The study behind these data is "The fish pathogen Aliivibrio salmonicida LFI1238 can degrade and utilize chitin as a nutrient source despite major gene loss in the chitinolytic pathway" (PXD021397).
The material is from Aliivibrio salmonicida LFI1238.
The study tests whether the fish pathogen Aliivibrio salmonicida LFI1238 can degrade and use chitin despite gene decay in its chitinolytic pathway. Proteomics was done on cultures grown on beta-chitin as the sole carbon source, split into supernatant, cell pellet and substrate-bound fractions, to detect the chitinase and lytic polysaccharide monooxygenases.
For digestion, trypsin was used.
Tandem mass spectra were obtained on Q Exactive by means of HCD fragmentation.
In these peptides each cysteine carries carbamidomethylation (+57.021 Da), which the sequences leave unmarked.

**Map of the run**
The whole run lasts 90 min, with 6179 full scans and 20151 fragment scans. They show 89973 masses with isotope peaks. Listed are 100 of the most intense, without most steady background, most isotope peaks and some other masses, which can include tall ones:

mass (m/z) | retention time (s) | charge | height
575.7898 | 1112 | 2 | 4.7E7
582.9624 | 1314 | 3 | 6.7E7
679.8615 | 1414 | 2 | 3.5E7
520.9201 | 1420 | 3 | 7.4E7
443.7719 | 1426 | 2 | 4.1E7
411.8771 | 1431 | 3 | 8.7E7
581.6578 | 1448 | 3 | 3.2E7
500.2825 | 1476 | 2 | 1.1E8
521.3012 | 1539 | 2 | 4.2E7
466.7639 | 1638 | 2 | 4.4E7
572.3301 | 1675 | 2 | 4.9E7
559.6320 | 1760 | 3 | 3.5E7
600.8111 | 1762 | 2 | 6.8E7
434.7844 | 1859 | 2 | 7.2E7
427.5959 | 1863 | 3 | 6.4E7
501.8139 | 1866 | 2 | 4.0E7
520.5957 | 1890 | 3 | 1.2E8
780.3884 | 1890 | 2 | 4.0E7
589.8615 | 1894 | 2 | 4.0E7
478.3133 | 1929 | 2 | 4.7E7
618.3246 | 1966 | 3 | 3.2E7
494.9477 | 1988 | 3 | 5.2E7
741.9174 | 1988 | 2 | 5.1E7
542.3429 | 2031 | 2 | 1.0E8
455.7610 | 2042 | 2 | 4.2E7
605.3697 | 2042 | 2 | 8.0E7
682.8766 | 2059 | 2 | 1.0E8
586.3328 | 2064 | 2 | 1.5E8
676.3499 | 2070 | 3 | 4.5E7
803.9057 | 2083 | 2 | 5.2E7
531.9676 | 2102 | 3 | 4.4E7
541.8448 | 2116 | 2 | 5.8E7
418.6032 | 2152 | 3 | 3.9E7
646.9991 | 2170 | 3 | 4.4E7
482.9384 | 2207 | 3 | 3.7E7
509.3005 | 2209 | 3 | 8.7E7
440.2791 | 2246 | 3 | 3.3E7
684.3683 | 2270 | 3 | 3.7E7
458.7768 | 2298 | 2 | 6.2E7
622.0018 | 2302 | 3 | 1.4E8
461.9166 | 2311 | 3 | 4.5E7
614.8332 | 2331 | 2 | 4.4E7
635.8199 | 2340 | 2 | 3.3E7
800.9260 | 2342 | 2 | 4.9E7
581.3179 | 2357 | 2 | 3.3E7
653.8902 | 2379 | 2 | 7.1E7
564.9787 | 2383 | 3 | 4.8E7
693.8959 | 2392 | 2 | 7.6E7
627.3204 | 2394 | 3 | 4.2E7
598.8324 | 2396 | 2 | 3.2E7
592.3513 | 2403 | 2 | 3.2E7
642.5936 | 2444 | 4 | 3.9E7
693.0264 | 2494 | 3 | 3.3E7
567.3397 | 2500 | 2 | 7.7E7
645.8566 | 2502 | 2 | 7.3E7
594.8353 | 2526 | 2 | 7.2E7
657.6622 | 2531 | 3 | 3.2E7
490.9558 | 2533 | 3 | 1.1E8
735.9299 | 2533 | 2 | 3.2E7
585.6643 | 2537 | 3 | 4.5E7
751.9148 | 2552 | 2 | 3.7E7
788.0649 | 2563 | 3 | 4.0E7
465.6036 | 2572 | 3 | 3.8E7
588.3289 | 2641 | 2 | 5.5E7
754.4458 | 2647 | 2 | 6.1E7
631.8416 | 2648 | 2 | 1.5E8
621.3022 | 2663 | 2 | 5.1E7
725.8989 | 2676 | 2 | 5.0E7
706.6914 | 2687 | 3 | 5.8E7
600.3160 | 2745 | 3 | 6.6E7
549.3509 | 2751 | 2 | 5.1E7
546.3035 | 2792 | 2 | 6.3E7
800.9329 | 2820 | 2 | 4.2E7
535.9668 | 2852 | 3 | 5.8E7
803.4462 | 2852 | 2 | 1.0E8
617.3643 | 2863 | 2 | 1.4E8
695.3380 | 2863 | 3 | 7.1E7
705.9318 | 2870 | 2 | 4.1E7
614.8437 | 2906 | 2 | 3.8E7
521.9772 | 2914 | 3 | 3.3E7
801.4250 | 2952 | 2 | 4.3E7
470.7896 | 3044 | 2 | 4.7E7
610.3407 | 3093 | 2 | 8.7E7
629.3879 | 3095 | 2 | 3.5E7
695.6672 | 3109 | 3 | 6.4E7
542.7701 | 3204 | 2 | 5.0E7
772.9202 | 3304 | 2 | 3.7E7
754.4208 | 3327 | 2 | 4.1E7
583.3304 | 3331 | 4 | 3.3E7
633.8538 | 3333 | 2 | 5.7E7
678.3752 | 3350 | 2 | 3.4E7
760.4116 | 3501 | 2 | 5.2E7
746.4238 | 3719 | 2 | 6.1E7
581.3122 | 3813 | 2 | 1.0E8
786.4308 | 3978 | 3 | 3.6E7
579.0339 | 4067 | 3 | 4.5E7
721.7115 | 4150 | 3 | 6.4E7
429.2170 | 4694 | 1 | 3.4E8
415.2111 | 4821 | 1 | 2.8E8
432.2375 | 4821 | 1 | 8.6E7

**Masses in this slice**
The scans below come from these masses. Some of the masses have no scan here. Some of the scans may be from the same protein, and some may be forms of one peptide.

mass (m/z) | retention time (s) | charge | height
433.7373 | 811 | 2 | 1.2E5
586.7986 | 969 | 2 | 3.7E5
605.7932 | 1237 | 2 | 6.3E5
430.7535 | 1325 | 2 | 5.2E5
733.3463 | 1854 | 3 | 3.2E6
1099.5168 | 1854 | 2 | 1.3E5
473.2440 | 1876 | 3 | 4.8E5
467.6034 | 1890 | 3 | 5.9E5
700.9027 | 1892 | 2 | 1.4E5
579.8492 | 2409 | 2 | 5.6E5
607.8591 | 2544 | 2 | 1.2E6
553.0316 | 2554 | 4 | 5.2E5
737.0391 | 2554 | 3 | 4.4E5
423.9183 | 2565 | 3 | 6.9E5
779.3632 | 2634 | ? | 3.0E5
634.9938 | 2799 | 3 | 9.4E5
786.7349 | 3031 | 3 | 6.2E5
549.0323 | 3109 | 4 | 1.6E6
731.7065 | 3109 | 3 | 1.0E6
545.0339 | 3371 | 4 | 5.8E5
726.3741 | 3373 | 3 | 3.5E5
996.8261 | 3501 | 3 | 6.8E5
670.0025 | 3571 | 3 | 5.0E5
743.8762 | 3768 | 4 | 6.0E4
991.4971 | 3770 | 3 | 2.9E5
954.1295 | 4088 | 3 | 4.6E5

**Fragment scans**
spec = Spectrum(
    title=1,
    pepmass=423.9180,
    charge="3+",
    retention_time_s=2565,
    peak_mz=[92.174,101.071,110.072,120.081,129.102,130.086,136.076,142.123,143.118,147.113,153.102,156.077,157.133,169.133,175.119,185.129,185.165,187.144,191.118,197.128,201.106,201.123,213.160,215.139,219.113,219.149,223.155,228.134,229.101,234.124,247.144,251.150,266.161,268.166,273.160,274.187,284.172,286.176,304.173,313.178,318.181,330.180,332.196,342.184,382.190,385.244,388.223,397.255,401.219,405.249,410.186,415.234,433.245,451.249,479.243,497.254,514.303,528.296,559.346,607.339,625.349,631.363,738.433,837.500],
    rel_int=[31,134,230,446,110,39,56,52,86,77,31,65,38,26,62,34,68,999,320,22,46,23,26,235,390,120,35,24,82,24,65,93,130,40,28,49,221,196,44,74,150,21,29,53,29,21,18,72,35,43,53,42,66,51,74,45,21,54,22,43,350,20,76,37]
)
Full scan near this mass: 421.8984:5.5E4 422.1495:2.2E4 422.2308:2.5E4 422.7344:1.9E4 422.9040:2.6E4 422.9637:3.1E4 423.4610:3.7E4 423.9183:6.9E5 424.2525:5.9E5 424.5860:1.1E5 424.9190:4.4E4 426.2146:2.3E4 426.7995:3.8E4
Marked peaks: 147.113 y1 +K, 284.172 y2 +H, 397.255 y3 +L, 528.296 y4 +M, 625.349 y5 +P, 313.178 y5^2, 738.433 y6 +L, 837.500 y7 +V, 215.139 b2 +TL, 286.176 b3 +A, 433.245 b4 +F, 129.102 y1-H2O, 130.086 y1-NH3, 266.161 y2-H2O, 197.128 b2-H2O, 268.166 b3-H2O, 415.234 b4-H2O, 514.303 b5-H2O, 187.144 a2, 405.249 a4, 157.133 int. LA-CO, 185.129 int. LA, 185.165 int. VL-CO, 191.118 int. AF-CO, 201.106 int. PM-CO, 213.160 int. VL, 219.113 int. AF, 219.149 int. FV-CO, 223.155 int. LH-CO, 229.101 int. PM, 247.144 int. FV, 251.150 int. LH, 318.181 int. AFV, 332.196 int. LAF, 342.184 int. LPM, 382.190 int. MLH, 479.243 int. PMLH, 110.072 imm. H, 120.081 imm. F
First choice: TLAFVLPMLHK (0.99)
Protein: ATP-dependent RNA helicase (VSAL_II0657, B6ERS7)

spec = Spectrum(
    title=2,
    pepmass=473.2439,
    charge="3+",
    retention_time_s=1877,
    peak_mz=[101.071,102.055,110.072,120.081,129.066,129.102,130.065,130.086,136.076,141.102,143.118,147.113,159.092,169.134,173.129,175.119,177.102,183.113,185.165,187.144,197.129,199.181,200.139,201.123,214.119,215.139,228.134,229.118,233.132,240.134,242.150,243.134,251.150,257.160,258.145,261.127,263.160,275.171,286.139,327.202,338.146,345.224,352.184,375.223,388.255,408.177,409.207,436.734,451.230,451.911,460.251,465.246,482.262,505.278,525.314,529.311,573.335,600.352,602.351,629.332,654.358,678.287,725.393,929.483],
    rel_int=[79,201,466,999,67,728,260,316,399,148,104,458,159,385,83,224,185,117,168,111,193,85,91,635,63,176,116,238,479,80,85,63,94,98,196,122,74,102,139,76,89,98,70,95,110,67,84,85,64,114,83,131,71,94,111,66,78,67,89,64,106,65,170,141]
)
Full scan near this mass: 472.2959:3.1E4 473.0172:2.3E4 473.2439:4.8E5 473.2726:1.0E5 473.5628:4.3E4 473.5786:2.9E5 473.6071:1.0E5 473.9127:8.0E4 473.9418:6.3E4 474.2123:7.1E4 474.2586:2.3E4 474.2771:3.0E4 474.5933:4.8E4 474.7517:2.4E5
Marked peaks: 147.113 y1 +K, 275.171 y2 +Q, 388.255 y3 +L, 525.314 y4 +H, 263.160 y4^2, 654.358 y5 +E, 725.393 y6 +A, 436.734 y7^2 +F, 929.483 y8 +G, 465.246 y8^2, 261.127 b2 +M(ox)L, 129.102 y1-H2O, 130.086 y1-NH3, 257.160 y2-H2O, 258.145 y2-NH3, 197.129 b2-CH4SO, 482.262 b5-CH4SO, 629.332 b6-CH4SO, 233.132 a2, 451.911 precursor-CH4SO^3, 286.139 int. DLG, 338.146 int. AEH, 451.230 int. AEHL, 101.071 imm. Q, 102.055 imm. E, 110.072 imm. H, 120.081 imm. F
First choice: M(ox)LDLGFAEHLQK (0.99)
Protein: ATP-dependent RNA helicase (VSAL_II0657, B6ERS7)

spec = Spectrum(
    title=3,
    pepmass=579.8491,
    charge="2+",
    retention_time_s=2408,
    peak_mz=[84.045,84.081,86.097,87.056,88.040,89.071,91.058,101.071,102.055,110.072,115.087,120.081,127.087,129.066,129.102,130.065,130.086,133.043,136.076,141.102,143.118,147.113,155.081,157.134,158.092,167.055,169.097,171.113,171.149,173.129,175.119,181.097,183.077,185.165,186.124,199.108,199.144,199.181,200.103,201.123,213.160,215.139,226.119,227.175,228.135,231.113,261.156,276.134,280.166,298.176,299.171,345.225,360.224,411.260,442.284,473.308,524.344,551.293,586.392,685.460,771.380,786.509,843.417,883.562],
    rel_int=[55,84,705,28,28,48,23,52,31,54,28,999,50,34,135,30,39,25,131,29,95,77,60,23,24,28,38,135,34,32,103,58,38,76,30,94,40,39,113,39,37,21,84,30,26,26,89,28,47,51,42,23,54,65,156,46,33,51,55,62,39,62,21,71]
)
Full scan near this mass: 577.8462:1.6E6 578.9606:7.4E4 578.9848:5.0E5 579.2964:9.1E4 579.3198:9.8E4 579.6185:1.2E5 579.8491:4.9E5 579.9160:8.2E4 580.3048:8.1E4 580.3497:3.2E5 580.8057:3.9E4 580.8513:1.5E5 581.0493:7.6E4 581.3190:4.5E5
Marked peaks: 147.113 y1 +K, 261.156 y2 +N, 360.224 y3 +V, 473.308 y4 +L, 586.392 y5 +L, 685.460 y6 +V, 786.509 y7 +T, 883.562 y8 +P, 442.284 y8^2, 129.066 b2 +AG, 276.134 b3 +F, 129.102 y1-H2O, 130.086 y1-NH3, 101.071 a2, 171.113 int. PT-CO, 173.129 int. TV-CO, 181.097 int. PT-H2O, 185.165 int. VL-CO, 199.108 int. PT, 199.181 int. LL-CO, 201.123 int. TV, 213.160 int. VL, 227.175 int. LL, 280.166 int. PTV-H2O, 298.176 int. PTV, 411.260 int. PTVL, 524.344 int. PTVLL, 84.081 imm. K-NH3, 86.097 imm. L/I, 87.056 imm. N, 120.081 imm. F
First choice: AGFPTVLLVNK (0.99)
Protein: GTPase Era (era, B6EKM8)

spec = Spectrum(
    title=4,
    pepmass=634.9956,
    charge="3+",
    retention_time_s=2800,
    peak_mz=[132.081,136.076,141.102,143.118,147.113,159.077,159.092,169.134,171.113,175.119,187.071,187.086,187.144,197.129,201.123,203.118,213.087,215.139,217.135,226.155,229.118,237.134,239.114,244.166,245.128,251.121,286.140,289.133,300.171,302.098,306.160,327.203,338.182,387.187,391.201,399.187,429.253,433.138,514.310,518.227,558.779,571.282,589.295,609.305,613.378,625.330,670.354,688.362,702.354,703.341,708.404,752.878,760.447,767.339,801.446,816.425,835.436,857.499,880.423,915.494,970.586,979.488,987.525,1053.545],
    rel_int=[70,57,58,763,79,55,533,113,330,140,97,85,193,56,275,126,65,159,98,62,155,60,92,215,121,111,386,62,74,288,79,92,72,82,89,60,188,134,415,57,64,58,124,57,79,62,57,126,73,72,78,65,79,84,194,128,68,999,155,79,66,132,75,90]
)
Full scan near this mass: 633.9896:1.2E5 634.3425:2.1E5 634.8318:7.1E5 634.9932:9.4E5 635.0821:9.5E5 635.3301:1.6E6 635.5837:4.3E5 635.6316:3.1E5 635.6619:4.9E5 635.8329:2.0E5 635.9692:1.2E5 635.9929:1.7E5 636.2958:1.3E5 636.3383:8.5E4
Marked peaks: 147.113 y1 +K, 244.166 y2 +P, 391.201 y3 +M(ox), 767.339 y6 +NFD, 880.423 y7 +I, 979.488 y8 +V, 558.779 y9^2 +H, 609.305 y10^2 +T, 702.354 y12^2 +SV, 752.878 y13^2 +T, 171.113 b2 +GL, 286.140 b3 +D, 226.155 y2-H2O, 327.203 y3-CH4SO, 589.295 y5-CH4SO, 703.341 y6-CH4SO, 816.425 y7-CH4SO, 915.494 y8-CH4SO, 670.354 y12-CH4SO^2, 143.118 a2, 338.182 int. VTH
First choice: GLDLTSVTHVINFDM(ox)PK (0.99)
Protein: ATP-dependent RNA helicase (VSAL_II0657, B6ERS7)

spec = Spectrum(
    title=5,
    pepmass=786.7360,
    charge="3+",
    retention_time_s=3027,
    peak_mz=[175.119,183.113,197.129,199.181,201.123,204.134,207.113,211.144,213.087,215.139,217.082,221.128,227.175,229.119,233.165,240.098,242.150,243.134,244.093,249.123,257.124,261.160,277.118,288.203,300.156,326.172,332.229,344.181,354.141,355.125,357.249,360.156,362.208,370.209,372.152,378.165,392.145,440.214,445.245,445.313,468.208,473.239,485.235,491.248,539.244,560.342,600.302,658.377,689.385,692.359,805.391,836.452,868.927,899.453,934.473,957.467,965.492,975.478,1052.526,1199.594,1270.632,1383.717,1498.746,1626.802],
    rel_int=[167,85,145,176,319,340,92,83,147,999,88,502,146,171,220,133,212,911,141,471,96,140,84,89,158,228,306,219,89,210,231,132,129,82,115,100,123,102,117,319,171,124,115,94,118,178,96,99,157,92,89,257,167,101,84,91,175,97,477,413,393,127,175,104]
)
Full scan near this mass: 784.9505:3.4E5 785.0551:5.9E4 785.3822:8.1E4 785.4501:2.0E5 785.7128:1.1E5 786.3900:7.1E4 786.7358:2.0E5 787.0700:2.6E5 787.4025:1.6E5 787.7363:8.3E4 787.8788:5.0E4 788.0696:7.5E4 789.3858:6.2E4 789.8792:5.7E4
Marked peaks: 204.134 y2 +GK, 332.229 y3 +K, 445.313 y4 +L, 560.342 y5 +D, 689.385 y6 +E, 836.452 y7 +F, 965.492 y8 +E, 1052.526 y9 +S, 1199.594 y10 +F, 600.302 y10^2, 1270.632 y11 +A, 1383.717 y12 +L, 692.359 y12^2, 1498.746 y13 +D, 1626.802 y14 +Q, 934.473 y16^2 +LQ, 243.134 b2 +IE, 344.181 b3 +T, 491.248 b4 +F, 975.478 b8, 805.391 y14-NH3^2, 868.927 y15-H2O^2, 326.172 b3-H2O, 473.239 b4-H2O, 957.467 b8-H2O, 215.139 a2, 201.123 int. DL-CO, 217.082 int. SE, 221.128 int. TF-CO, 229.119 int. DL, 233.165 int. FL-CO, 242.150 int. LQ, 244.093 int. QD, 249.123 int. TF, 257.124 int. QQ, 261.160 int. FL, 277.118 int. EF, 300.156 int. DLA, 360.156 int. ETF-H2O, 362.208 int. TFL, 370.209 int. LQQ, 372.152 int. QQD, 378.165 int. ETF, 392.145 int. FED, 485.235 int. LQQD
First choice: IETFLQQDLAFSEFEDLKGK (0.99)
Protein: ATP-dependent RNA helicase (VSAL_II0657, B6ERS7)

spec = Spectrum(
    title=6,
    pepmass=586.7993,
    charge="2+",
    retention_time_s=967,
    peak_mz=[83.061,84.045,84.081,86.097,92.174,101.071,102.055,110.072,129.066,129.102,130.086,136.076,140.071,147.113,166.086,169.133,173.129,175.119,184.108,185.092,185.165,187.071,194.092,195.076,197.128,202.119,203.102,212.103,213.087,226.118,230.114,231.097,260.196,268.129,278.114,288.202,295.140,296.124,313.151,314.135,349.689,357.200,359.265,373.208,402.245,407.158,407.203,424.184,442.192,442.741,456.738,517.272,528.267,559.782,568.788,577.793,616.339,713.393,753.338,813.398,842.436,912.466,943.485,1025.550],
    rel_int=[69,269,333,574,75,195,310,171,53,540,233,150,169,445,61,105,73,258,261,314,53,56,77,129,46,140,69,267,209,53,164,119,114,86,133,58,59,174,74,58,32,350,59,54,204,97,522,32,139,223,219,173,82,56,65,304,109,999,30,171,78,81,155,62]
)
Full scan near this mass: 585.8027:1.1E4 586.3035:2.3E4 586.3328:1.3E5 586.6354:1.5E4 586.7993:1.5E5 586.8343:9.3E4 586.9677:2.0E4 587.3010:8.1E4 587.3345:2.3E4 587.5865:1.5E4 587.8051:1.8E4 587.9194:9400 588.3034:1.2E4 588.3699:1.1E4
Marked peaks: 175.119 y1 +R, 288.202 y2 +L, 402.245 y3 +N, 517.272 y4 +D, 616.339 y5 +V, 713.393 y6 +P, 357.200 y6^2, 842.436 y7 +E, 943.485 y8 +T, 230.114 b2 +QT, 212.103 b2-H2O, 213.087 b2-NH3, 313.151 b3-H2O, 314.135 b3-NH3, 442.192 b4-H2O, 753.338 b7-H2O, 101.071 a1, 202.119 a2, 577.793 precursor-H2O^2, 169.133 int. PV-CO, 185.092 int. TT-H2O, 197.128 int. PV, 203.102 int. TT, 231.097 int. TE, 84.045 imm. E-H2O, 86.097 imm. L/I, 102.055 imm. E
First choice: QTTEPVDNLR (0.99)
Protein: Mono-heme cytochrome c (fixO, B6ELT1)

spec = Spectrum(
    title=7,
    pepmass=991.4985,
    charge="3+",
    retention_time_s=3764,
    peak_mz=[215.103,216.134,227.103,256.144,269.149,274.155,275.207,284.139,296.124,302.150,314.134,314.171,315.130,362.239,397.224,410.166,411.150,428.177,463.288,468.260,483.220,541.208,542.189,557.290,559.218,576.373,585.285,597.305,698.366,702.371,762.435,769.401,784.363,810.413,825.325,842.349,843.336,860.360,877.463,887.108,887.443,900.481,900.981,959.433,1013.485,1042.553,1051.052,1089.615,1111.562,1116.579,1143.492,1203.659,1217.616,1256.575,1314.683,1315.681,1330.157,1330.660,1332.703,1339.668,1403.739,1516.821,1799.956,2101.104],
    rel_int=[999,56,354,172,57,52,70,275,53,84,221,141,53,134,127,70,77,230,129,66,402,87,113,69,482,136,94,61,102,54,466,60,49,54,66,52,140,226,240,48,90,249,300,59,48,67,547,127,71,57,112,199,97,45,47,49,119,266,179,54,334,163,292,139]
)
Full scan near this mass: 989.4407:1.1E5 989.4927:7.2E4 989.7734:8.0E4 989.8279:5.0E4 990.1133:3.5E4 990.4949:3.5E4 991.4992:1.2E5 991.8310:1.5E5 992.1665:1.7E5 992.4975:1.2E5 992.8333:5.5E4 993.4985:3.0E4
Marked peaks: 275.207 y2 +KK, 362.239 y3 +S, 463.288 y4 +T, 576.373 y5 +L, 762.435 y7 +GE, 877.463 y8 +D, 1089.615 y10 +VL, 1203.659 y11 +N, 1332.703 y12 +E, 1403.739 y13 +A, 702.371 y13^2, 1516.821 y14 +L, 1799.956 y16 +PW, 900.481 y16^2, 2101.104 y19 +PGF, 1051.052 y19^2, 1116.579 y20^2 +M, 1330.157 y24^2, 887.108 y24^3, 215.103 b2 +DV, 314.171 b3 +V, 1314.683 y12-H2O, 1315.681 y12-NH3, 216.134 int. SK, 227.103 int. PE, 256.144 int. PW-CO, 284.139 int. PW, 296.124 int. PES-H2O, 302.150 int. PGF, 314.134 int. PES, 315.130 int. AEN, 397.224 int. PWL, 428.177 int. PESN, 468.260 int. PWLA, 559.218 int. PESNM, 585.285 int. PGFPW, 597.305 int. PWLAE, 698.366 int. PGFPWL, 887.443 y24^3 iso1, 900.981 y16^2 iso1, 1330.660 y24^2 iso1
First choice: DVVPESNMPGFPWLAENVLDGELTSKK (0.99)
Protein: Mono-heme cytochrome c (fixO, B6ELT1)

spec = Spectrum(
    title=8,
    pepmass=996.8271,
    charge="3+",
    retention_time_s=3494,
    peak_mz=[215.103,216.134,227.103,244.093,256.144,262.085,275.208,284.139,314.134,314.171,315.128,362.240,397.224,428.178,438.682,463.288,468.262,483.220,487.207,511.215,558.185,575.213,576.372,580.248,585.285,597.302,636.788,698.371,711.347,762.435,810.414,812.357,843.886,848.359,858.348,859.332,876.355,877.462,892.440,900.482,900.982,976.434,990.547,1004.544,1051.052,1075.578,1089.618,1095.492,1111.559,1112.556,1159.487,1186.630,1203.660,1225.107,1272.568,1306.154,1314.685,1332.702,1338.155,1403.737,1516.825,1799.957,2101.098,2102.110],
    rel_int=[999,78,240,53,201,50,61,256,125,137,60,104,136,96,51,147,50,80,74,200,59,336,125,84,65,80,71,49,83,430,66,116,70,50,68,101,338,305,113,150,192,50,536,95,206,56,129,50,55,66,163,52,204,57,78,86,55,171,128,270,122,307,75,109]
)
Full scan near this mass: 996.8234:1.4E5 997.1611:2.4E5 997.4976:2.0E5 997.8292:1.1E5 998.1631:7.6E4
Relative to scan 7, the neutral mass is about 15.99 Da heavier. Shared peaks include that scan's y11, y12, y13, y14, y16, y16^2, y19 and y19^2. Moved by the same mass, divided by the ion's charge: scan 7's y24^2 to 1338.155, y24^3 to 892.440.
Marked peaks: 275.208 y2 +KK, 362.240 y3 +S, 463.288 y4 +T, 576.372 y5 +L, 762.435 y7 +GE, 877.462 y8 +D, 990.547 y9 +L, 1089.618 y10 +V, 1203.660 y11 +N, 1332.702 y12 +E, 1403.737 y13 +A, 1516.825 y14 +L, 1799.957 y16 +PW, 900.482 y16^2, 2101.098 y19 +PGF, 1051.052 y19^2, 1225.107 y22^2 +SNM(ox), 1338.155 y24^2 +PE, 892.440 y24^3, 215.103 b2 +DV, 314.171 b3 +V, 1186.630 y11-NH3, 1314.685 y12-H2O, 1306.154 y24-CH4SO^2, 216.134 int. SK, 227.103 int. PE, 244.093 int. EN, 256.144 int. PW-CO, 262.085 int. NM(ox), 284.139 int. PW, 314.134 int. PES, 315.128 int. AEN, 397.224 int. PWL, 428.178 int. PESN, 468.262 int. PWLA, 575.213 int. PESNM(ox), 585.285 int. PGFPW, 597.302 int. PWLAE, 698.371 int. PGFPWL, 711.347 int. PWLAEN, 900.982 y16^2 iso1, 2102.110 y19 iso1
First choice: DVVPESNM(ox)PGFPWLAENVLDGELTSKK (0.99)
Protein: Mono-heme cytochrome c (fixO, B6ELT1)

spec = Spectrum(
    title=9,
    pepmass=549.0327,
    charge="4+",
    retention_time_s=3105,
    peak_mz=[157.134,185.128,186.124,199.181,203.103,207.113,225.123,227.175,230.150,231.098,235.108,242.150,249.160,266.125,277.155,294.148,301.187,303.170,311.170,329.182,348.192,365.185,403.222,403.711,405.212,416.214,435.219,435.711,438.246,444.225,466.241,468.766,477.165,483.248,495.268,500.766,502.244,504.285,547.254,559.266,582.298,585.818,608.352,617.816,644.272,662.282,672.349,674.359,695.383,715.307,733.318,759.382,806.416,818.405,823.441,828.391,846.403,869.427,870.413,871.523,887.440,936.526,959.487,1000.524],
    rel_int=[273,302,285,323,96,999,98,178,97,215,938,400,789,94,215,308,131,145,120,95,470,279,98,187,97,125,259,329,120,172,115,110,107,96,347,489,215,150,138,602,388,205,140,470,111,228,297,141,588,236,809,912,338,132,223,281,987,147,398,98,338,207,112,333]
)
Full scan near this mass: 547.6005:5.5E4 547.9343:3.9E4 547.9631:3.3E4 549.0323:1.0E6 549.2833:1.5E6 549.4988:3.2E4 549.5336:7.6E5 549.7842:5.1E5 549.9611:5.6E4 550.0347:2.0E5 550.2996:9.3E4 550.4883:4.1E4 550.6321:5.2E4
Marked peaks: 294.148 y2 +M(ox)K, 365.185 y3 +A, 502.244 y4 +H, 559.266 y5 +G, 672.349 y6 +L, 759.382 y7 +S, 887.440 y8 +Q, 444.225 y8^2, 1000.524 y9 +L, 500.766 y9^2, 582.298 y10^2 +Y, 617.816 y11^2 +A, 674.359 y12^2 +I, 186.124 b2 +GK, 416.214 b4 +TE, 547.254 b5 +M, 662.282 b6 +D, 733.318 b7 +A, 846.403 b8 +L, 959.487 b9 +I, 230.150 y2-CH4SO, 301.187 y3-CH4SO, 438.246 y4-CH4SO, 495.268 y5-CH4SO, 608.352 y6-CH4SO, 695.383 y7-CH4SO, 823.441 y8-CH4SO, 869.427 y8-H2O, 870.413 y8-NH3, 435.219 y8-H2O^2, 435.711 y8-NH3^2, 936.526 y9-CH4SO, 468.766 y9-CH4SO^2, 585.818 y11-CH4SO^2, 644.272 b6-H2O, 715.307 b7-H2O, 828.391 b8-H2O, 818.405 a8, 157.134 int. AL-CO, 185.128 int. AL, 199.181 int. LI-CO, 203.103 int. TE-CO, 207.113 int. AY-CO, 227.175 int. LI, 231.098 int. TE, 235.108 int. AY, 242.150 int. LQ, 249.160 int. YL-CO, 266.125 int. GHA, 277.155 int. YL, 311.170 int. LQS-H2O, 329.182 int. LQS, 348.192 int. IAY, 405.212 int. YLQ, 477.165 int. TEMD
First choice: GKTEMDALIAYLQSLGHAM(ox)K (0.99)
Protein: Mono-heme cytochrome c (fixO, B6ELT1)

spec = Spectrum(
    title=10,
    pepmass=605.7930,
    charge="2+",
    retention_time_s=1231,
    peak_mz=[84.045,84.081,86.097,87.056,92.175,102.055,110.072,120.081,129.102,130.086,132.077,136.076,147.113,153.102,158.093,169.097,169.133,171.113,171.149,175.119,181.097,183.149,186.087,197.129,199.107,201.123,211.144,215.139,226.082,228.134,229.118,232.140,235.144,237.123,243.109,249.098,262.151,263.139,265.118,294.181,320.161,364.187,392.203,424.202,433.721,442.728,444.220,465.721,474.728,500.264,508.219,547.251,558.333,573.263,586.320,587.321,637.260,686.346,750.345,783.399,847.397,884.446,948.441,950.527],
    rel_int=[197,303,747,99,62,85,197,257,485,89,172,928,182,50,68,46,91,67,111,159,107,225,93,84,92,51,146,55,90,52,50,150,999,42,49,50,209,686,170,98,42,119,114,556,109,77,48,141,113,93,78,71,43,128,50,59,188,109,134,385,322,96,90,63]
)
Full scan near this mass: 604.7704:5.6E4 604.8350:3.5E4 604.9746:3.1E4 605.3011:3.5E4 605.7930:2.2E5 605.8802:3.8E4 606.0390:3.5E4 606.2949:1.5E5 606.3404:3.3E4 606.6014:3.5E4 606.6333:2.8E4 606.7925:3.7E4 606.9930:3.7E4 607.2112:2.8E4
Marked peaks: 175.119 y1 +R, 232.140 y2 +G, 508.219 y4 +M(ox)E, 637.260 y5 +E, 750.345 y6 +L, 847.397 y7 +P, 424.202 y7^2, 948.441 y8 +T, 474.728 y8^2, 263.139 b2 +VY, 364.187 b3 +T, 158.093 y1-NH3, 444.220 y4-CH4SO, 573.263 y5-CH4SO, 686.346 y6-CH4SO, 783.399 y7-CH4SO, 392.203 y7-CH4SO^2, 884.446 y8-CH4SO, 442.728 y8-CH4SO^2, 465.721 y8-H2O^2, 547.251 y9-H2O^2, 235.144 a2, 171.113 int. TP-CO, 181.097 int. TP-H2O, 183.149 int. PL-CO, 199.107 int. TP, 211.144 int. PL, 237.123 int. YT-CO, 265.118 int. YT, 84.045 imm. E-H2O, 86.097 imm. L/I, 102.055 imm. E, 136.076 imm. Y
First choice: VYTPLEM(ox)EGR (0.99)
Protein: Mono-heme cytochrome c (fixO, B6ELT1)

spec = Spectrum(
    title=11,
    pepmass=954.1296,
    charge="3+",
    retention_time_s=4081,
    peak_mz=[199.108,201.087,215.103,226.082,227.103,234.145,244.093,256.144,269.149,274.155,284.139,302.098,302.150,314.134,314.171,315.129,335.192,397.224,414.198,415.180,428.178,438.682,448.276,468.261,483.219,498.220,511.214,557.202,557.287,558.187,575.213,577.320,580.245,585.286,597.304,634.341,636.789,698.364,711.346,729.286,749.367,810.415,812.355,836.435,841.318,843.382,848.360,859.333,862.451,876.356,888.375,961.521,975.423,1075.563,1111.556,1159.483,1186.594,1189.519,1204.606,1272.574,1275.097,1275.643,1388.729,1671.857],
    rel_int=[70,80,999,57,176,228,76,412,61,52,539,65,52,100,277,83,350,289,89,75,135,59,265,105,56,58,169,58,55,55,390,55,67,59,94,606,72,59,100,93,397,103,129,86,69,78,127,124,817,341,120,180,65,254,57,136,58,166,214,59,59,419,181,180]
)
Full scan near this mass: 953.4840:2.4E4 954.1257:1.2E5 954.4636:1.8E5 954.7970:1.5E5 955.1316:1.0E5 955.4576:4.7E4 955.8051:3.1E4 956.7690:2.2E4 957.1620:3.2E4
Against scan 8, the neutral mass is about 128.09 Da lighter. Shared peaks include scan 8's b2 and b3. Shifted by that mass: scan 8's y3 to 234.145 (y2 here), y4 to 335.192 (y3 here), y5 to 448.276 (y4 here), y7 to 634.341 (y6 here), y8 to 749.367 (y7 here).
Marked peaks: 234.145 y2 +SK, 335.192 y3 +T, 448.276 y4 +L, 577.320 y5 +E, 634.341 y6 +G, 749.367 y7 +D, 862.451 y8 +L, 961.521 y9 +V, 1075.563 y10 +N, 1204.606 y11 +E, 1275.643 y12 +A, 1388.729 y13 +L, 1671.857 y15 +PW, 836.435 y15^2, 215.103 b2 +DV, 314.171 b3 +V, 888.375 b8, 1189.519 b11 +PGF, 1186.594 y11-H2O, 199.108 int. PE-CO, 201.087 int. AE, 226.082 int. EN-H2O, 227.103 int. PE, 244.093 int. EN, 256.144 int. PW-CO, 284.139 int. PW, 302.098 int. DGE, 302.150 int. PGF, 314.134 int. PES, 315.129 int. AEN, 397.224 int. PWL, 414.198 int. AENV, 415.180 int. LDGE, 428.178 int. PESN, 468.261 int. PWLA, 575.213 int. PESNM(ox), 585.286 int. PGFPW, 597.304 int. PWLAE, 698.364 int. PGFPWL, 711.346 int. PWLAEN
First choice: DVVPESNM(ox)PGFPWLAENVLDGELTSK (0.99)
Protein: Mono-heme cytochrome c (fixO, B6ELT1)

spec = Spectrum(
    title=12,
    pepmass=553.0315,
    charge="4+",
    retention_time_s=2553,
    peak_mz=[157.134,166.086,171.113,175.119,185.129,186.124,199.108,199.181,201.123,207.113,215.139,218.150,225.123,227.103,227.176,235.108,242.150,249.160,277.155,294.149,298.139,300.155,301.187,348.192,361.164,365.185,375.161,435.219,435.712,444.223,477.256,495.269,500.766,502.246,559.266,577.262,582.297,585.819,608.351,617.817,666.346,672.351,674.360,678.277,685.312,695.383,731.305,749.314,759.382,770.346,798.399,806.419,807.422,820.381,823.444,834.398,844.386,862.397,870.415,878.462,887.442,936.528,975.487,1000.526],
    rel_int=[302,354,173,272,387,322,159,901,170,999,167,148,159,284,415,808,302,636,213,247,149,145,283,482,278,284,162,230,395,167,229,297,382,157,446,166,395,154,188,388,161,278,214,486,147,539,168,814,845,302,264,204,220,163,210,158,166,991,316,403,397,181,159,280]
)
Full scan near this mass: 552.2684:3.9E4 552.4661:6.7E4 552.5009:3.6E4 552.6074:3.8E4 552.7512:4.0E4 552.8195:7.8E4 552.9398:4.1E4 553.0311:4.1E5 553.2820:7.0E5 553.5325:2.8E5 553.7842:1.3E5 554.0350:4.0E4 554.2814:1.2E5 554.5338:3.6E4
Relative to scan 9, this peptide measures about 16.00 Da heavier. The peaks in common include scan 9's y7, y8, y8^2, y9, y9^2, y10^2, y11^2 and y12^2. Shifted by that mass: scan 9's b6 to 678.277, b7 to 749.314, b8 to 862.397, b9 to 975.487.
Marked peaks: 294.149 y2 +M(ox)K, 365.185 y3 +A, 502.246 y4 +H, 559.266 y5 +G, 672.351 y6 +L, 759.382 y7 +S, 887.442 y8 +Q, 444.223 y8^2, 1000.526 y9 +L, 500.766 y9^2, 582.297 y10^2 +Y, 617.817 y11^2 +A, 674.360 y12^2 +I, 186.124 b2 +GK, 678.277 b6, 749.314 b7 +A, 375.161 b7^2, 862.397 b8 +L, 975.487 b9 +I, 301.187 y3-CH4SO, 495.269 y5-CH4SO, 608.351 y6-CH4SO, 695.383 y7-CH4SO, 823.444 y8-CH4SO, 870.415 y8-NH3, 435.219 y8-H2O^2, 435.712 y8-NH3^2, 936.528 y9-CH4SO, 585.819 y11-CH4SO^2, 685.312 b7-CH4SO, 731.305 b7-H2O, 798.399 b8-CH4SO, 844.386 b8-H2O, 834.398 a8, 157.134 int. AL-CO, 171.113 int. LG, 185.129 int. AL, 199.181 int. LI-CO, 201.123 int. SL, 207.113 int. AY-CO, 227.176 int. LI, 235.108 int. AY, 242.150 int. LQ, 249.160 int. YL-CO, 277.155 int. YL, 300.155 int. DAL, 348.192 int. IAY
First choice: GKTEM(ox)DALIAYLQSLGHAM(ox)K (0.99)
Protein: Mono-heme cytochrome c (fixO, B6ELT1)

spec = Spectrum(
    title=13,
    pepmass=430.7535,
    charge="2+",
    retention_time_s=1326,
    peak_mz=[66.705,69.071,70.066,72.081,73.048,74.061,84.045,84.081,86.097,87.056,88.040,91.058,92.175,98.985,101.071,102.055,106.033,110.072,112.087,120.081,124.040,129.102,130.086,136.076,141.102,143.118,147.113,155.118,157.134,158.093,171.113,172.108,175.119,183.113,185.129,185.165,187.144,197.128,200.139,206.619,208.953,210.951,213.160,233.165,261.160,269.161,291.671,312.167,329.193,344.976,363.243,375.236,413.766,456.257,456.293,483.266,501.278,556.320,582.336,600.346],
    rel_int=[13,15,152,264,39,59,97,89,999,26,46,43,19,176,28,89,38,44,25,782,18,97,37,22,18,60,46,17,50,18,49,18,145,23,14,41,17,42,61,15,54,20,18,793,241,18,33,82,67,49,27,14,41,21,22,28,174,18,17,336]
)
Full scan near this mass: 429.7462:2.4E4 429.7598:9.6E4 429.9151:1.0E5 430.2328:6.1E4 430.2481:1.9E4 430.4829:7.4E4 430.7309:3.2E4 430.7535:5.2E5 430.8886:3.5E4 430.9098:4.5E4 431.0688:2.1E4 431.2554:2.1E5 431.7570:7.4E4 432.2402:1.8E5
Marked peaks: 175.119 y1 +R, 329.193 y3 +PG, 501.278 y5 +AT, 600.346 y6 +V, 261.160 b2 +FI, 158.093 y1-NH3, 312.167 y3-NH3, 206.619 y4-H2O^2, 483.266 y5-H2O, 582.336 y6-H2O, 291.671 y6-H2O^2, 233.165 a2, 143.118 int. VA-CO, 171.113 int. VA, 185.165 int. IV-CO, 213.160 int. IV, 70.066 imm. P, 72.081 imm. V, 74.061 imm. T, 86.097 imm. L/I, 112.087 imm. R-NH3, 120.081 imm. F
First choice: FIVATPGR (0.98)
Protein: ATP-dependent RNA helicase (VSAL_II0657, B6ERS7)

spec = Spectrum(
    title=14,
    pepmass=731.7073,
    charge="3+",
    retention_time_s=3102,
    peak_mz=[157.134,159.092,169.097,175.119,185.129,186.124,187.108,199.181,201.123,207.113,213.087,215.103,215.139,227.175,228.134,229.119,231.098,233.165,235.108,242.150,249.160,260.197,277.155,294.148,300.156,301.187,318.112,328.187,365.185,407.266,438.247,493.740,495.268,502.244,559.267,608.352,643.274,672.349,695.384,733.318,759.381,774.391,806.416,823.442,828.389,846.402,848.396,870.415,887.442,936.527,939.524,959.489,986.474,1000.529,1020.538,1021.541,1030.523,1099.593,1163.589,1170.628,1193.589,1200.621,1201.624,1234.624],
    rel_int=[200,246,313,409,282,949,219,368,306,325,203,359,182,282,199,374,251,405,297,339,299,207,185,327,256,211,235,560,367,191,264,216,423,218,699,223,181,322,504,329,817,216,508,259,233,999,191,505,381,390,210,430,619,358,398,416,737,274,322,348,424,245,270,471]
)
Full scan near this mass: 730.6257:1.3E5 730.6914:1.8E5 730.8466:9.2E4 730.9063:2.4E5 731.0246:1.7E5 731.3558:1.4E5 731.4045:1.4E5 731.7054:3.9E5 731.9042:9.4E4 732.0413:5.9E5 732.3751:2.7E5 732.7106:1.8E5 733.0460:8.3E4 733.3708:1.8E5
Same neutral mass as scan 9, in a different charge state and at about the same time. Shared peaks include that scan's y2, y3, y4, y5, y6, y7, y8 and y9.
Marked peaks: 294.148 y2 +M(ox)K, 365.185 y3 +A, 502.244 y4 +H, 559.267 y5 +G, 672.349 y6 +L, 759.381 y7 +S, 887.442 y8 +Q, 1000.529 y9 +L, 1163.589 y10 +Y, 1234.624 y11 +A, 186.124 b2 +GK, 733.318 b7, 846.402 b8 +L, 959.489 b9 +I, 1030.523 b10 +A, 1193.589 b11 +Y, 301.187 y3-CH4SO, 438.247 y4-CH4SO, 495.268 y5-CH4SO, 608.352 y6-CH4SO, 695.384 y7-CH4SO, 823.442 y8-CH4SO, 870.415 y8-NH3, 936.527 y9-CH4SO, 1099.593 y10-CH4SO, 1170.628 y11-CH4SO, 169.097 b2-NH3, 828.389 b8-H2O, 157.134 int. AL-CO, 185.129 int. AL, 199.181 int. LI-CO, 201.123 int. SL, 207.113 int. AY-CO, 213.087 int. TE-H2O, 227.175 int. LI, 231.098 int. TE, 235.108 int. AY, 242.150 int. LQ, 249.160 int. YL-CO, 277.155 int. YL, 300.156 int. DAL, 318.112 int. MDA
First choice: GKTEMDALIAYLQSLGHAM(ox)K (0.99)
Protein: Mono-heme cytochrome c (fixO, B6ELT1)

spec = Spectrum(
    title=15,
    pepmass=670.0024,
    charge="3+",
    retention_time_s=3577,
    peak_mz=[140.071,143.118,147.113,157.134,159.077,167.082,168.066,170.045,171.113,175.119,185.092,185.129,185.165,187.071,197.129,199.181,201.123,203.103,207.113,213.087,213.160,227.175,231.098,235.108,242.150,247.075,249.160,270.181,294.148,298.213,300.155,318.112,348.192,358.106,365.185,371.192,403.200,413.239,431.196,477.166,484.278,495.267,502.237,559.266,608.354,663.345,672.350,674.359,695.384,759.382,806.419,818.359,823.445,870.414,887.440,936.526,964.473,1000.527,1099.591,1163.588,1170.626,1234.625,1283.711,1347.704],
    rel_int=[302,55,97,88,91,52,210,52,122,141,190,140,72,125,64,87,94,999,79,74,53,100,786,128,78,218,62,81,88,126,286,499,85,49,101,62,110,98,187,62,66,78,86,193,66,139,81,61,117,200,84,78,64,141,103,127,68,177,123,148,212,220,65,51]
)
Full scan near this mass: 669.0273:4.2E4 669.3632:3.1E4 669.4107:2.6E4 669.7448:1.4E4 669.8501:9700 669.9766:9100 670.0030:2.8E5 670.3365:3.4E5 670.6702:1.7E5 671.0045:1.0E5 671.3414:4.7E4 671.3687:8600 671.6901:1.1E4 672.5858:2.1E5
Against scan 14, this peptide measures about 185.11 Da lighter. Shared peaks include that scan's y3, y5, y6, y7, y8, y9, y10 and y11.
Marked peaks: 147.113 y1 +K, 294.148 y2 +M(ox), 365.185 y3 +A, 559.266 y5 +GH, 672.350 y6 +L, 759.382 y7 +S, 887.440 y8 +Q, 1000.527 y9 +L, 1163.588 y10 +Y, 1234.625 y11 +A, 1347.704 y12 +I, 674.359 y12^2, 231.098 b2 +TE, 477.166 b4 +MD, 495.267 y5-CH4SO, 608.354 y6-CH4SO, 695.384 y7-CH4SO, 371.192 y7-H2O^2, 823.445 y8-CH4SO, 870.414 y8-NH3, 936.526 y9-CH4SO, 1099.591 y10-CH4SO, 1170.626 y11-CH4SO, 1283.711 y12-CH4SO, 213.087 b2-H2O, 203.103 a2, 143.118 int. LG-CO, 157.134 int. AL-CO, 159.077 int. DA-CO, 171.113 int. LG, 185.129 int. AL, 187.071 int. DA, 199.181 int. LI-CO, 201.123 int. SL, 207.113 int. AY-CO, 227.175 int. LI, 235.108 int. AY, 242.150 int. LQ, 247.075 int. MD, 298.213 int. ALI, 300.155 int. DAL, 318.112 int. MDA, 348.192 int. IAY, 413.239 int. DALI, 431.196 int. MDAL
First choice: TEMDALIAYLQSLGHAM(ox)K (0.99)
Protein: Mono-heme cytochrome c (fixO, B6ELT1)

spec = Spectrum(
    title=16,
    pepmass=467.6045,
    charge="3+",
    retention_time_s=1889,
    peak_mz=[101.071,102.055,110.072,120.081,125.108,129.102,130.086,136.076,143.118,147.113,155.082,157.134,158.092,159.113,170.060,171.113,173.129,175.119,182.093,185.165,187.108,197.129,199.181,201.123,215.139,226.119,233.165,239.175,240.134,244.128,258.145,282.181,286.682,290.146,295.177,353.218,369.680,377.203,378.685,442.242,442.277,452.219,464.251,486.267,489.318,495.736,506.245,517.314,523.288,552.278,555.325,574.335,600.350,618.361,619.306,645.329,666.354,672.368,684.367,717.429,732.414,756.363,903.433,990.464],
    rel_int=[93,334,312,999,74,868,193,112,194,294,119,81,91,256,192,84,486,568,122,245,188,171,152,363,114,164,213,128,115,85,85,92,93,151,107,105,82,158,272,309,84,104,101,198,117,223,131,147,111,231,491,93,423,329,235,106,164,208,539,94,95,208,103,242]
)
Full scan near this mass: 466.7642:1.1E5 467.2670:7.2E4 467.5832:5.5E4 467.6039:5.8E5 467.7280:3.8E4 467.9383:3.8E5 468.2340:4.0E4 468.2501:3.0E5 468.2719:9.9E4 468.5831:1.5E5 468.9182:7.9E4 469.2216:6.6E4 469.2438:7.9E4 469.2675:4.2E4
Marked peaks: 147.113 y1 +K, 377.203 y3 +TE, 506.245 y4 +E, 732.414 y6 +II, 129.102 y1-H2O, 130.086 y1-NH3, 258.145 y2-H2O, 182.093 b2-H2O, 295.177 b3-H2O, 523.288 b5-H2O, 101.071 a1, 102.055 imm. E
First choice: QALLDKIIETEK (0.90)
Protein: ATP-dependent RNA helicase (VSAL_II0657, B6ERS7)
Apparently also in the isolation window: LSVISFHSLEDR (3+), giving 175.119 y1, 201.123 b2, 290.146 y2, 619.306 y5, 756.363 y6, 903.433 y7, 990.464 y8

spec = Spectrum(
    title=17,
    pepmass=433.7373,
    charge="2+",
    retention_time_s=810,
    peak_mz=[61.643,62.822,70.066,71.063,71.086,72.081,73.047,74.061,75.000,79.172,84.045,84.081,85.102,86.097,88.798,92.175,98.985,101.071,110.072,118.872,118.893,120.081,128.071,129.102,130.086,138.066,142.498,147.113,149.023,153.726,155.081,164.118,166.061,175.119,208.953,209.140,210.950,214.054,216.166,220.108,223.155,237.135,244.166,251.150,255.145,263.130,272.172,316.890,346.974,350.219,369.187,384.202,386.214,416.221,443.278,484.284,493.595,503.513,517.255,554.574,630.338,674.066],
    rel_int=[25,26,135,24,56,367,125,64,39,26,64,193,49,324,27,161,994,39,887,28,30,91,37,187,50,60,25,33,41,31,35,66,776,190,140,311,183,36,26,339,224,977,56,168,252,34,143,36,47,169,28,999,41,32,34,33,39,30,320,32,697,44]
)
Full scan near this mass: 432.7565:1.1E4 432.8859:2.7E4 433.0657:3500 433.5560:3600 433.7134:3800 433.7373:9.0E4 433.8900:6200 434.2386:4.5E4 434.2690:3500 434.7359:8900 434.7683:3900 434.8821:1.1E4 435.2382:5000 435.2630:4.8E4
Marked peaks: 175.119 y1 +R, 272.172 y2 +P, 386.214 y3 +N, 517.255 y4 +M, 630.338 y5 +L, 384.202 y6^2 +H, 237.135 b2 +VH, 350.219 b3 +L, 255.145 y2-NH3, 369.187 y3-NH3, 209.140 a2, 223.155 int. HL-CO, 251.150 int. HL, 70.066 imm. P, 72.081 imm. V, 86.097 imm. L/I, 110.072 imm. H
First choice: VHLMNPR (0.99)
Protein: Mono-heme cytochrome c (fixO, B6ELT1)

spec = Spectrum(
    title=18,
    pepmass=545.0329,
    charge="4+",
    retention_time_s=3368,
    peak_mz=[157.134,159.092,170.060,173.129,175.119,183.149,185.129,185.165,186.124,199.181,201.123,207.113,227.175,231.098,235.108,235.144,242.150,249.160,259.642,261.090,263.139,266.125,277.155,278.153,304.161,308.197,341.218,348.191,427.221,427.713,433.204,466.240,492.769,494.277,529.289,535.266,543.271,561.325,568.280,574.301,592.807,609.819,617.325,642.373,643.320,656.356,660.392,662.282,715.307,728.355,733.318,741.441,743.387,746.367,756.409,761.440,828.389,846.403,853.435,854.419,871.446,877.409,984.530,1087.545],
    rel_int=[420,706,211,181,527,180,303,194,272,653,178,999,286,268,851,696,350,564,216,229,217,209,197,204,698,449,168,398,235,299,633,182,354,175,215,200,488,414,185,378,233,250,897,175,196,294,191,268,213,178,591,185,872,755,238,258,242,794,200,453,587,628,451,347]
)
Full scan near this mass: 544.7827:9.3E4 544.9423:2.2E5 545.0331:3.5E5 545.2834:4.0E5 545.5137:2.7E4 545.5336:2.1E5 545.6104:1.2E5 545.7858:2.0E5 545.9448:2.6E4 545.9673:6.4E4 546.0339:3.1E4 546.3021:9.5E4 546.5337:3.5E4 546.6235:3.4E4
Against scan 14, the neutral mass is about 16.00 Da lighter. Shared peaks include that scan's b2, b7 and b8. Shifted by that mass: scan 14's y2 to 278.153, y5 to 543.271, y6 to 656.356, y7 to 743.387, y8 to 871.446.
Marked peaks: 278.153 y2 +MK, 543.271 y5 +GHA, 656.356 y6 +L, 743.387 y7 +S, 871.446 y8 +Q, 984.530 y9 +L, 492.769 y9^2, 574.301 y10^2 +Y, 609.819 y11^2 +A, 186.124 b2 +GK, 662.282 b6, 733.318 b7 +A, 846.403 b8 +L, 853.435 y8-H2O, 854.419 y8-NH3, 427.221 y8-H2O^2, 427.713 y8-NH3^2, 715.307 b7-H2O, 828.389 b8-H2O, 266.125 int. GHA, 348.191 int. IAY
First choice: GKTEMDALIAYLQSLGHAMK (0.99)
Protein: Mono-heme cytochrome c (fixO, B6ELT1)

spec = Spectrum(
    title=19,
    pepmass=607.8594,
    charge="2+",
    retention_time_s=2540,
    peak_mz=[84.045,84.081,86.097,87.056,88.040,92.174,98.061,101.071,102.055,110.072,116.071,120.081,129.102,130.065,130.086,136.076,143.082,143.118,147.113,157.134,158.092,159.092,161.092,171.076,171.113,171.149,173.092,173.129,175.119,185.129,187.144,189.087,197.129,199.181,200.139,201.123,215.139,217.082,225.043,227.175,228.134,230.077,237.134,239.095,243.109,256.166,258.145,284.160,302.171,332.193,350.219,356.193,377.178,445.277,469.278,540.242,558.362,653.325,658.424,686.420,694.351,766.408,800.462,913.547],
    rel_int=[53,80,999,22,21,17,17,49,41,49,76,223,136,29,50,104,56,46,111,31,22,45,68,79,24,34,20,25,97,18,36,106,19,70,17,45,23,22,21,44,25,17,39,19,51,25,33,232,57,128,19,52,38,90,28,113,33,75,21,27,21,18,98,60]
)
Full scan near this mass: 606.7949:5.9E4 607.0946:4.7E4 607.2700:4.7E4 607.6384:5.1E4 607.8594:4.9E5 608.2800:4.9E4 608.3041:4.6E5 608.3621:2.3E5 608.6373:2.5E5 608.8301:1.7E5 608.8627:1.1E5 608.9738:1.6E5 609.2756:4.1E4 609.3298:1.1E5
Marked peaks: 147.113 y1 +K, 332.193 y3 +GQ, 445.277 y4 +L, 558.362 y5 +I, 686.420 y6 +Q, 800.462 y7 +N, 913.547 y8 +L, 189.087 b2 +ST, 302.171 b3 +L, 129.102 y1-H2O, 130.086 y1-NH3, 258.145 y2-NH3, 171.076 b2-H2O, 284.160 b3-H2O, 161.092 a2, 143.118 int. LG-CO, 171.113 int. LG, 187.144 int. TL-CO, 197.129 int. TL-H2O, 199.181 int. LL-CO, 200.139 int. LN-CO, 215.139 int. TL, 227.175 int. LL, 228.134 int. LN, 243.109 int. NQ, 356.193 int. LNQ, 469.278 int. LLNQ, 84.045 imm. Q-NH3, 84.081 imm. K-NH3, 86.097 imm. L/I, 87.056 imm. N, 101.071 imm. Q
First choice: STLLNQILGQK (0.99)
Protein: GTPase Era (era, B6EKM8)
Apparently also in the isolation window: VHLQDTFTDILYSDR (3+), giving 175.119 y1, 237.134 b2, 350.219 b3, 377.178 y3, 540.242 y4, 653.325 y5, 694.351 b6, 766.408 y6

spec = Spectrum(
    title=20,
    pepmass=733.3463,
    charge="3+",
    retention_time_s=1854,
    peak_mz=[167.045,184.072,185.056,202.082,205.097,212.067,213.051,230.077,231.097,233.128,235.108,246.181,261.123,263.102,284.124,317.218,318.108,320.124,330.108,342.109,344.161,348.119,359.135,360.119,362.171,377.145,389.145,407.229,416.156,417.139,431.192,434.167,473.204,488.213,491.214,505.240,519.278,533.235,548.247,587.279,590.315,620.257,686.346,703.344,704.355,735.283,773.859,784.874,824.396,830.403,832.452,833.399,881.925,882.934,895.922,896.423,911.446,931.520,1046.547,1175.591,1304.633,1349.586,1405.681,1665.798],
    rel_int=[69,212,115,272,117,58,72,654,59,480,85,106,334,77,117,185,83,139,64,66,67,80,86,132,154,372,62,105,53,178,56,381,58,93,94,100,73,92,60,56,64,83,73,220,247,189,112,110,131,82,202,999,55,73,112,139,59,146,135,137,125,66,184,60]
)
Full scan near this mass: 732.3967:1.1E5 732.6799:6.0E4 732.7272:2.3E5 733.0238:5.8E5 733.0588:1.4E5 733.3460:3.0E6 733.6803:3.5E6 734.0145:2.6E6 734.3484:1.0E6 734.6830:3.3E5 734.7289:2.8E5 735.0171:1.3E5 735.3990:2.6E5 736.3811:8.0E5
Marked peaks: 246.181 y2 +VK, 317.218 y3 +A, 519.278 y5 +SD, 590.315 y6 +A, 704.355 y7 +N, 832.452 y8 +K, 931.520 y9 +V, 1046.547 y10 +D, 1175.591 y11 +E, 1304.633 y12 +E, 1405.681 y13 +T, 703.344 y13^2, 784.874 y14^2 +Y, 1665.798 y15 +P, 833.399 y15^2, 882.934 y16^2 +V, 911.446 y17^2 +G, 230.077 b2 +ND, 377.145 b3 +F, 434.167 b4 +G, 533.235 b5 +V, 686.346 y7-H2O, 824.396 y15-H2O^2, 212.067 b2-H2O, 213.051 b2-NH3, 359.135 b3-H2O, 360.119 b3-NH3, 416.156 b4-H2O, 417.139 b4-NH3, 202.082 a2, 505.240 a5, 205.097 int. FG, 231.097 int. TE, 233.128 int. PY-CO, 235.108 int. DF-CO, 261.123 int. PY, 263.102 int. DF, 320.124 int. DFG, 344.161 int. PYT-H2O, 362.171 int. PYT, 491.214 int. PYTE, 620.257 int. PYTEE, 735.283 int. PYTEED
First choice: NDFGVPYTEEDVKNASDAVK (0.99)
Protein: Mono-heme cytochrome c (fixO, B6ELT1)

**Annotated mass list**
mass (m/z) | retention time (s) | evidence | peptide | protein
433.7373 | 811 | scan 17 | VHLMNPR | fixO
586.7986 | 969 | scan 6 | QTTEPVDNLR | fixO
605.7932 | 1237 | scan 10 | VYTPLEM(ox)EGR | fixO
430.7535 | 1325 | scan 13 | FIVATPGR | ATP-dependent RNA helicase (B6ERS7)
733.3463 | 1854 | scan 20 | NDFGVPYTEEDVKNASDAVK | fixO
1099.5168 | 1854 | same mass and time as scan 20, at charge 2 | NDFGVPYTEEDVKNASDAVK | fixO
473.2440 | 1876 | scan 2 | M(ox)LDLGFAEHLQK | ATP-dependent RNA helicase (B6ERS7)
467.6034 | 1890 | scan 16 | QALLDKIIETEK | ATP-dependent RNA helicase (B6ERS7)
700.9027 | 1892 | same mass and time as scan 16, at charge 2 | QALLDKIIETEK | ATP-dependent RNA helicase (B6ERS7)
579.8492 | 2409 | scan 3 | AGFPTVLLVNK | era
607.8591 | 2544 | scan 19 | STLLNQILGQK | era
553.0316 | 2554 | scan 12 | GKTEM(ox)DALIAYLQSLGHAM(ox)K | fixO
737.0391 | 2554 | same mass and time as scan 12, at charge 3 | GKTEM(ox)DALIAYLQSLGHAM(ox)K | fixO
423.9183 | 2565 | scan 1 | TLAFVLPMLHK | ATP-dependent RNA helicase (B6ERS7)
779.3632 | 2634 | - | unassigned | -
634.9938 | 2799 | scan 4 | GLDLTSVTHVINFDM(ox)PK | ATP-dependent RNA helicase (B6ERS7)
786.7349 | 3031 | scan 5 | IETFLQQDLAFSEFEDLKGK | ATP-dependent RNA helicase (B6ERS7)
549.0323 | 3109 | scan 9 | GKTEMDALIAYLQSLGHAM(ox)K | fixO
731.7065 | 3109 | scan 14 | GKTEMDALIAYLQSLGHAM(ox)K | fixO
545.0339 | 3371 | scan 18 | GKTEMDALIAYLQSLGHAMK | fixO
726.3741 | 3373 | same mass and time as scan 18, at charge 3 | GKTEMDALIAYLQSLGHAMK | fixO
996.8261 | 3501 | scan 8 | DVVPESNM(ox)PGFPWLAENVLDGELTSKK | fixO
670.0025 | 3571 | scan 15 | TEMDALIAYLQSLGHAM(ox)K | fixO
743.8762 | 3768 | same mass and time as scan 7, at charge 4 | DVVPESNMPGFPWLAENVLDGELTSKK | fixO
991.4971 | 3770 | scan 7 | DVVPESNMPGFPWLAENVLDGELTSKK | fixO
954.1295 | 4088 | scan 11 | DVVPESNM(ox)PGFPWLAENVLDGELTSK | fixO

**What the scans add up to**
- Scans 1, 2, 4, 5, 13 and 16: 6 peptides of ATP-dependent RNA helicase (VSAL_II0657, B6ERS7). These scans cover residues 57-67, 131-138, 164-175, 239-250, 314-330 and 366-385 of its 450 residues.
- Scans 3 and 19: 2 peptides of GTPase Era (era, B6EKM8). These scans cover residues 41-51 and 134-144 of its 321 residues.
- Scans 6, 7, 8, 9, 10, 11, 12, 14, 15, 17, 18 and 20: 8 peptides of Mono-heme cytochrome c (fixO, B6ELT1). These scans cover residues 40-59, 125-158 and 164-203 of its 203 residues.